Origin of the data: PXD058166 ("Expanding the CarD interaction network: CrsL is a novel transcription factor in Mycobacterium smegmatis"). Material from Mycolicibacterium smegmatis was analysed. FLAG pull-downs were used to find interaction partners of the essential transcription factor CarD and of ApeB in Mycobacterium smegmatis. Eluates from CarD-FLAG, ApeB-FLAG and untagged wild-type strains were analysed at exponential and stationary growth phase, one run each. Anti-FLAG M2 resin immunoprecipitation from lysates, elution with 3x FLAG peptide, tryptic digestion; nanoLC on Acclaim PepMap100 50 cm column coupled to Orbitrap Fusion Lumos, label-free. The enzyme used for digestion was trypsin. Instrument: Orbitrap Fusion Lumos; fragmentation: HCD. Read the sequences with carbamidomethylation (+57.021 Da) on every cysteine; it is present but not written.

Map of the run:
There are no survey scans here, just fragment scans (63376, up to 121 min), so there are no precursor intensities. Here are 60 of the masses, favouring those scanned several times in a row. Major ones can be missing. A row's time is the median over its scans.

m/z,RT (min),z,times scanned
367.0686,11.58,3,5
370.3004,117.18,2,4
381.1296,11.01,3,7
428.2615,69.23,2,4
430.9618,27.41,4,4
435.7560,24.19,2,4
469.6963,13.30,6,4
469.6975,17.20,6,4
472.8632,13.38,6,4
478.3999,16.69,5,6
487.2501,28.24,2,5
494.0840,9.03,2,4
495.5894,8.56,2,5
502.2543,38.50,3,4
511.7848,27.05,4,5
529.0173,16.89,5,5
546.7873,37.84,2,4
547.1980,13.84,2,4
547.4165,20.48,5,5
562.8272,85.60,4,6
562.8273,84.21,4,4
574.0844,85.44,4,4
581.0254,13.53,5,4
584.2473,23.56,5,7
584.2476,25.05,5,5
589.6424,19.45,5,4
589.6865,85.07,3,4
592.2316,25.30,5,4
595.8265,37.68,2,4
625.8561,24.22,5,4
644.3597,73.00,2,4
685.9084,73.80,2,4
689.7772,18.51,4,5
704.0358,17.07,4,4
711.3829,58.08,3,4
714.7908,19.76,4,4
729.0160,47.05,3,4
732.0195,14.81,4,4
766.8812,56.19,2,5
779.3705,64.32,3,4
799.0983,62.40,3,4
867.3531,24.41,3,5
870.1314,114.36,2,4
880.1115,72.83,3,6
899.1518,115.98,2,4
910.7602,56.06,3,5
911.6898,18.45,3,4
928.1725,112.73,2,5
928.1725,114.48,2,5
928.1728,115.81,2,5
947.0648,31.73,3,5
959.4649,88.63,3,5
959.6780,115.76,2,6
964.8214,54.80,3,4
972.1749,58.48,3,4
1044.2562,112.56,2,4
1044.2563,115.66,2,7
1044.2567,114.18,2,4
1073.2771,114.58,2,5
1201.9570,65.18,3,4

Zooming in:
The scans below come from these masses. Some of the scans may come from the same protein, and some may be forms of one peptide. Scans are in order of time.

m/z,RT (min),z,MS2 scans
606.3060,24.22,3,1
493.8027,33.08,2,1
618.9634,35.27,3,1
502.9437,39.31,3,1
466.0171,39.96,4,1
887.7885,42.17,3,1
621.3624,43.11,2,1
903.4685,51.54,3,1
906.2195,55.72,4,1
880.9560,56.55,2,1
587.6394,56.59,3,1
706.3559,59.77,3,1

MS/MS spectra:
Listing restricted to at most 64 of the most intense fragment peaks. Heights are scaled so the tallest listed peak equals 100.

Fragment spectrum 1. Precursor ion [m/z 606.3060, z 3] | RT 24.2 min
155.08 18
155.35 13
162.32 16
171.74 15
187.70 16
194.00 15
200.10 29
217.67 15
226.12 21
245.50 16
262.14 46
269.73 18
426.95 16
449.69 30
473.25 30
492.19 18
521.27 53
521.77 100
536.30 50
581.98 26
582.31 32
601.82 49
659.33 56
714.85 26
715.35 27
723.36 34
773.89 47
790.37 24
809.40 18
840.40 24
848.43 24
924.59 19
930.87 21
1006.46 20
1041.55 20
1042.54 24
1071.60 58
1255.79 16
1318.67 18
Assignments: 1071.60 y10; 536.30 y10^2; 601.82 y11^2; 659.33 y12^2; 723.36 y13^2; 773.89 y14^2; 809.40 y15^2; 200.10 b3; 714.85 y13-17^2; 226.12 PAG internal; 715.35 y13-17^2+i
Interpretation: AGAATQDMPVPRPAGYSK
Conf.: fairly confident, 90%
Close rivals: n/a
Source protein: Serine/threonine-protein kinase PknB (pknB, A0QNG1)

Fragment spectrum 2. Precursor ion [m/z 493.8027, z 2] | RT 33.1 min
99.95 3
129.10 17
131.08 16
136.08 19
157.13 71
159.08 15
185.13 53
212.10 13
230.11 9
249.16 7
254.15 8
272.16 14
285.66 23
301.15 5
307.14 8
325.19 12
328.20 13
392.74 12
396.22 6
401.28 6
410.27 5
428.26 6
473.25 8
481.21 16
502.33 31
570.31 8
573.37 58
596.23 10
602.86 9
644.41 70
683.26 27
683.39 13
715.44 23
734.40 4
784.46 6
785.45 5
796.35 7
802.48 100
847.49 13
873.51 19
Assignments: 401.28 y3; 502.33 y4; 573.37 y5; 644.41 y6; 715.44 y7; 802.48 y8; 873.51 y9; 185.13 b2; 272.16 b3; 784.46 y8-18; 785.45 y8-17; 392.74 y8-18^2; 428.26 y9-18^2; 254.15 b3-18; 325.19 b4-18; 396.22 b5-18; 157.13 a2; 131.08 AS-28 internal; 159.08 AS internal; 212.10 ASA-18 internal; 230.11 ASA internal; 301.15 ASAA internal
Interpretation: LASAAATLLR
Conf.: confident, 99%
Close rivals: n/a
Source protein: Large ribosomal subunit protein uL13 (rplM, A0QSP8)
Probable second peptide in the scan: CLKAPILSDSSCK (3+), giving 307.14 y2; 473.25 b4; 481.21 y4; 570.31 b5; 596.23 y5; 683.26 y6; 683.39 b6; 796.35 y7

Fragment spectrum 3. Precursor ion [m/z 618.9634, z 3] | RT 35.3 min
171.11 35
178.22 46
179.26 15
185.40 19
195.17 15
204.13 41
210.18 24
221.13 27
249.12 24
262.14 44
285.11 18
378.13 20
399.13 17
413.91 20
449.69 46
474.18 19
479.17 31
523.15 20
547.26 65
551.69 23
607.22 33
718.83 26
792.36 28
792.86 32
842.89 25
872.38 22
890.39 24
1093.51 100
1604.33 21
Assignments: 204.13 y2; 1093.51 y10; 547.26 y10^2; 718.83 y13^2; 792.36 y14^2; 842.89 y15^2; 171.11 b2; 378.13 FDD internal; 479.17 TFDD internal; 792.86 y14^2+i
Interpretation: VATFDDIPAEYKDADGK
Conf.: fairly confident, 90%
Close rivals: n/a
Source protein: ABC Polyamine/Opine/Phosphonate transporter, periplasmic ligand binding protein (MSMEG_6524, A0R6E9)

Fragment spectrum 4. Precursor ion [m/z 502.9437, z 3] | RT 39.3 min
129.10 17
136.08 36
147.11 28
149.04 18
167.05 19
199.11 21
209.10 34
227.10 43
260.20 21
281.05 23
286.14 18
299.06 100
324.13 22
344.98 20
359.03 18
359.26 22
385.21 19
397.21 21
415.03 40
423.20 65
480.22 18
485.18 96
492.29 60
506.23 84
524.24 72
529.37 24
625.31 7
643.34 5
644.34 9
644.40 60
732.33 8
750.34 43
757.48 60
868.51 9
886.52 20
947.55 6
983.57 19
Assignments: 147.11 y1; 260.20 y2; 359.26 y3; 529.37 y5; 644.40 y6; 757.48 y7; 886.52 y8; 983.57 y9; 492.29 y9^2; 209.10 b2; 324.13 b3; 423.20 b4; 524.24 b5; 750.34 b7; 129.10 y1-18; 868.51 y8-18; 506.23 b5-18; 732.33 b7-18; 199.11 TP internal; 227.10 PE internal; 286.14 ADV internal; 385.21 DAVV internal; 625.31 PELDAV internal
Interpretation: HADVTPELDAVVLK
Conf.: confident, 99%
Close rivals: n/a
Source protein: Serine/threonine-protein kinase PknB (pknB, A0QNG1)

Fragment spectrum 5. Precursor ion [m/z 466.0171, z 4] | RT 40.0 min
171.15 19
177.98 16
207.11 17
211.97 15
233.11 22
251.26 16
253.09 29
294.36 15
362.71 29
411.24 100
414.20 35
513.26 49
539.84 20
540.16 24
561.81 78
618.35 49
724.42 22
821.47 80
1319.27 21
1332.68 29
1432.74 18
Assignments: 724.42 y6; 362.71 y6^2; 821.47 y7; 411.24 y7^2; 561.81 y10^2; 618.35 y11^2; 513.26 b5; 171.15 a2; 414.20 VENA internal
Interpretation: VVENAIIGMLPHNKLGR
Conf.: fairly confident, 90%
Close rivals: n/a
Source protein: Large ribosomal subunit protein uL13 (rplM, A0QSP8)

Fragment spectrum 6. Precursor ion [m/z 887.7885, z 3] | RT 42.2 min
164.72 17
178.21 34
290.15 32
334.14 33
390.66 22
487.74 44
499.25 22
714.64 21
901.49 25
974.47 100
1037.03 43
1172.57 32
Assignments: 974.47 y9; 487.74 y9^2; 1172.57 y11; 1037.03 y20^2; 290.15 b3; 334.14 FAD internal
Interpretation: AAFADLPVVHGPVTNPTPEQTEAATK
Conf.: tentative, 60%
Close rivals: none of these - tentative, 40%
Source protein: ABC Polyamine/Opine/Phosphonate transporter, periplasmic ligand binding protein (MSMEG_6524, A0R6E9), if the peptide is right

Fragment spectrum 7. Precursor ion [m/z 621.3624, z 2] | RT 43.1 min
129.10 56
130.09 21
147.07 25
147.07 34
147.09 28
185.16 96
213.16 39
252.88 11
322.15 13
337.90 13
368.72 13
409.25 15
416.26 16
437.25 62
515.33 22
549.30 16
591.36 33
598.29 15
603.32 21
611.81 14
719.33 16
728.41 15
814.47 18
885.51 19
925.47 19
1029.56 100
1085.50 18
Assignments: 416.26 y4; 515.33 y5; 814.47 y8; 885.51 y9; 1029.56 y11; 213.16 b2; 185.16 a2
Interpretation: VIGSADALVAAVR
Conf.: fairly confident, 90%
Close rivals: n/a
Source protein: Peptidase S1 and S6, chymotrypsin/Hap (MSMEG_5486, A0R3I6)

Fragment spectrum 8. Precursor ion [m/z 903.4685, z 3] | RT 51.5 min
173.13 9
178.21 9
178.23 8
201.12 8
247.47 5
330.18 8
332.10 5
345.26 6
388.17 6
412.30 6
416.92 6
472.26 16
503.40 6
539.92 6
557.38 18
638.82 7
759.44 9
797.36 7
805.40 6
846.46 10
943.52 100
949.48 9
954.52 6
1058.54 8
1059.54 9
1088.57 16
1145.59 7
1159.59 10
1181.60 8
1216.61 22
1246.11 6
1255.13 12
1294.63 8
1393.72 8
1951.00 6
Assignments: 557.38 y5; 759.44 y7; 846.46 y8; 943.52 y9; 472.26 y9^2; 1058.54 y10; 1159.59 y11; 1216.61 y12; 1145.59 y22^2; 201.12 b2; 949.48 b9; 1294.63 b12; 1393.72 b13; 1246.11 y24-17^2; 330.18 b3-18; 638.82 b12-18^2; 173.13 a2; 1059.54 y10+i
Interpretation: VTFADGTTRPFTVVGTDPSSDIAVVR
Conf.: fairly confident, 90%
Close rivals: n/a
Source protein: Peptidase S1 and S6, chymotrypsin/Hap (MSMEG_5486, A0R3I6)

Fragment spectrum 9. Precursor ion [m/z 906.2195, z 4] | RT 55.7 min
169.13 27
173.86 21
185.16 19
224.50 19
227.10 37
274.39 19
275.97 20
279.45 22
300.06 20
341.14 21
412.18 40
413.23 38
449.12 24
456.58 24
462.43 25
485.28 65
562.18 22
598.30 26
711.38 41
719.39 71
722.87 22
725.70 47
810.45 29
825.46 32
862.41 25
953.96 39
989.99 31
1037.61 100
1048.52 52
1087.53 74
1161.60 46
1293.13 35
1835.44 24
Assignments: 485.28 y5; 719.39 y7; 1048.52 y11; 1161.60 y12; 953.96 y18^2; 1087.53 y21^2; 1293.13 y25^2; 862.41 y25^3; 825.46 b7; 413.23 b7^2; 1037.61 b9; 227.10 PE internal; 341.14 PEN internal; 412.18 PENA internal; 598.30 PSWQV internal; 711.38 PSWQVL internal
Interpretation: KVPSWQVLVPENAPVAGYYYQAINSGAPHPAAAR
Conf.: tentative, 60%
Close rivals: none of these - tentative, 40%
Source protein: ABC Polyamine/Opine/Phosphonate transporter, periplasmic ligand binding protein (MSMEG_6524, A0R6E9), if the peptide is right

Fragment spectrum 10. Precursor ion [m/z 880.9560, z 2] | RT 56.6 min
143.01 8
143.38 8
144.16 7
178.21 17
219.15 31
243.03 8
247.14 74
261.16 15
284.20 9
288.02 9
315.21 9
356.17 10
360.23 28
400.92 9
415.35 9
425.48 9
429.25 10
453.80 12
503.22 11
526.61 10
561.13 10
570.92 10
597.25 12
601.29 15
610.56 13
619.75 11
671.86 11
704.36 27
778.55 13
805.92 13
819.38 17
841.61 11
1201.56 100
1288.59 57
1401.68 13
Assignments: 704.36 y6; 819.38 y7; 1201.56 y11; 601.29 y11^2; 1288.59 y12; 1401.68 y13; 247.14 b2; 360.23 b3; 219.15 a2; 261.16 FL internal
Interpretation: VFLLSPADVDVTAEER
Conf.: fairly confident, 90%
Close rivals: n/a
Source protein: Cell division protein SepF (sepF, A0R008)

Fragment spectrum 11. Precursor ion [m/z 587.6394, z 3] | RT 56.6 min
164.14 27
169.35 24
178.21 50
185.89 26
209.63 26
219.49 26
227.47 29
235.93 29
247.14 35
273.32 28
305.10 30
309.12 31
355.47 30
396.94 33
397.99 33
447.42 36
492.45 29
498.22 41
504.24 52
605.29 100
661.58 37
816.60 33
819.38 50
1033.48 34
Assignments: 504.24 y4; 605.29 y5; 819.38 y7; 1033.48 y9; 247.14 b2; 498.22 PADVD internal
Interpretation: VFLLSPADVDVTAEER
Conf.: fairly confident, 90%
Close rivals: n/a
Source protein: Cell division protein SepF (sepF, A0R008)

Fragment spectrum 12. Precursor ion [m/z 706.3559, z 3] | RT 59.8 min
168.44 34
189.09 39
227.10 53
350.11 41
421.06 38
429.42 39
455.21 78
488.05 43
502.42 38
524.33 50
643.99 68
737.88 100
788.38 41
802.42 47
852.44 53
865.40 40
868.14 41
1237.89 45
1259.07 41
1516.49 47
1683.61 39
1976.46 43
Assignments: 524.33 y4; 802.42 y6; 737.88 y12^2; 189.09 b2; 455.21 PELD internal
Interpretation: TSPELDPLYADLYDHVLR
Conf.: tentative, 60%
Close rivals: none of these - tentative, 40%
Source protein: Mg2 transporter protein CorA family protein (MSMEI_0107, I7G2H4), if the peptide is right

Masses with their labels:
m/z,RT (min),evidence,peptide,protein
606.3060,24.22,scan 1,AGAATQDMPVPRPAGYSK,pknB
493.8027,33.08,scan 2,LASAAATLLR,rplM
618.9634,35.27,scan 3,VATFDDIPAEYKDADGK,"ABC Polyamine/Opine/Phosphonate transporter, periplasmic ligand binding protein (A0R6E9)"
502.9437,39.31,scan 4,HADVTPELDAVVLK,pknB
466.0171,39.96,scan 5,VVENAIIGMLPHNKLGR,rplM
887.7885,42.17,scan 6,AAFADLPVVHGPVTNPTPEQTEAATK (uncertain),"ABC Polyamine/Opine/Phosphonate transporter, periplasmic ligand binding protein (A0R6E9), if the peptide is right"
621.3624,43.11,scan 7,VIGSADALVAAVR,"Peptidase S1 and S6, chymotrypsin/Hap (A0R3I6)"
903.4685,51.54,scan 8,VTFADGTTRPFTVVGTDPSSDIAVVR,"Peptidase S1 and S6, chymotrypsin/Hap (A0R3I6)"
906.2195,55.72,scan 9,KVPSWQVLVPENAPVAGYYYQAINSGAPHPAAAR (uncertain),"ABC Polyamine/Opine/Phosphonate transporter, periplasmic ligand binding protein (A0R6E9), if the peptide is right"
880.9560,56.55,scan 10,VFLLSPADVDVTAEER,sepF
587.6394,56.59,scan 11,VFLLSPADVDVTAEER,sepF
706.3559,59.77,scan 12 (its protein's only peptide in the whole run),TSPELDPLYADLYDHVLR (uncertain),"Mg2 transporter protein CorA family protein (I7G2H4), if the peptide is right (rests on one peptide)"

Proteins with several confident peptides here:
- Scans 1 and 4: 2 peptides of Serine/threonine-protein kinase PknB (pknB, A0QNG1). These scans cover residues 240-253 and 305-322 of its 625 residues.
- Scans 2 and 5: 2 peptides of Large ribosomal subunit protein uL13 (rplM, A0QSP8). These scans cover residues 28-37 and 100-116 of its 147 residues.
- Scans 7 and 8: 2 peptides of Peptidase S1 and S6, chymotrypsin/Hap (MSMEG_5486, A0R3I6). These scans cover residues 196-221 and 401-413 of its 444 residues.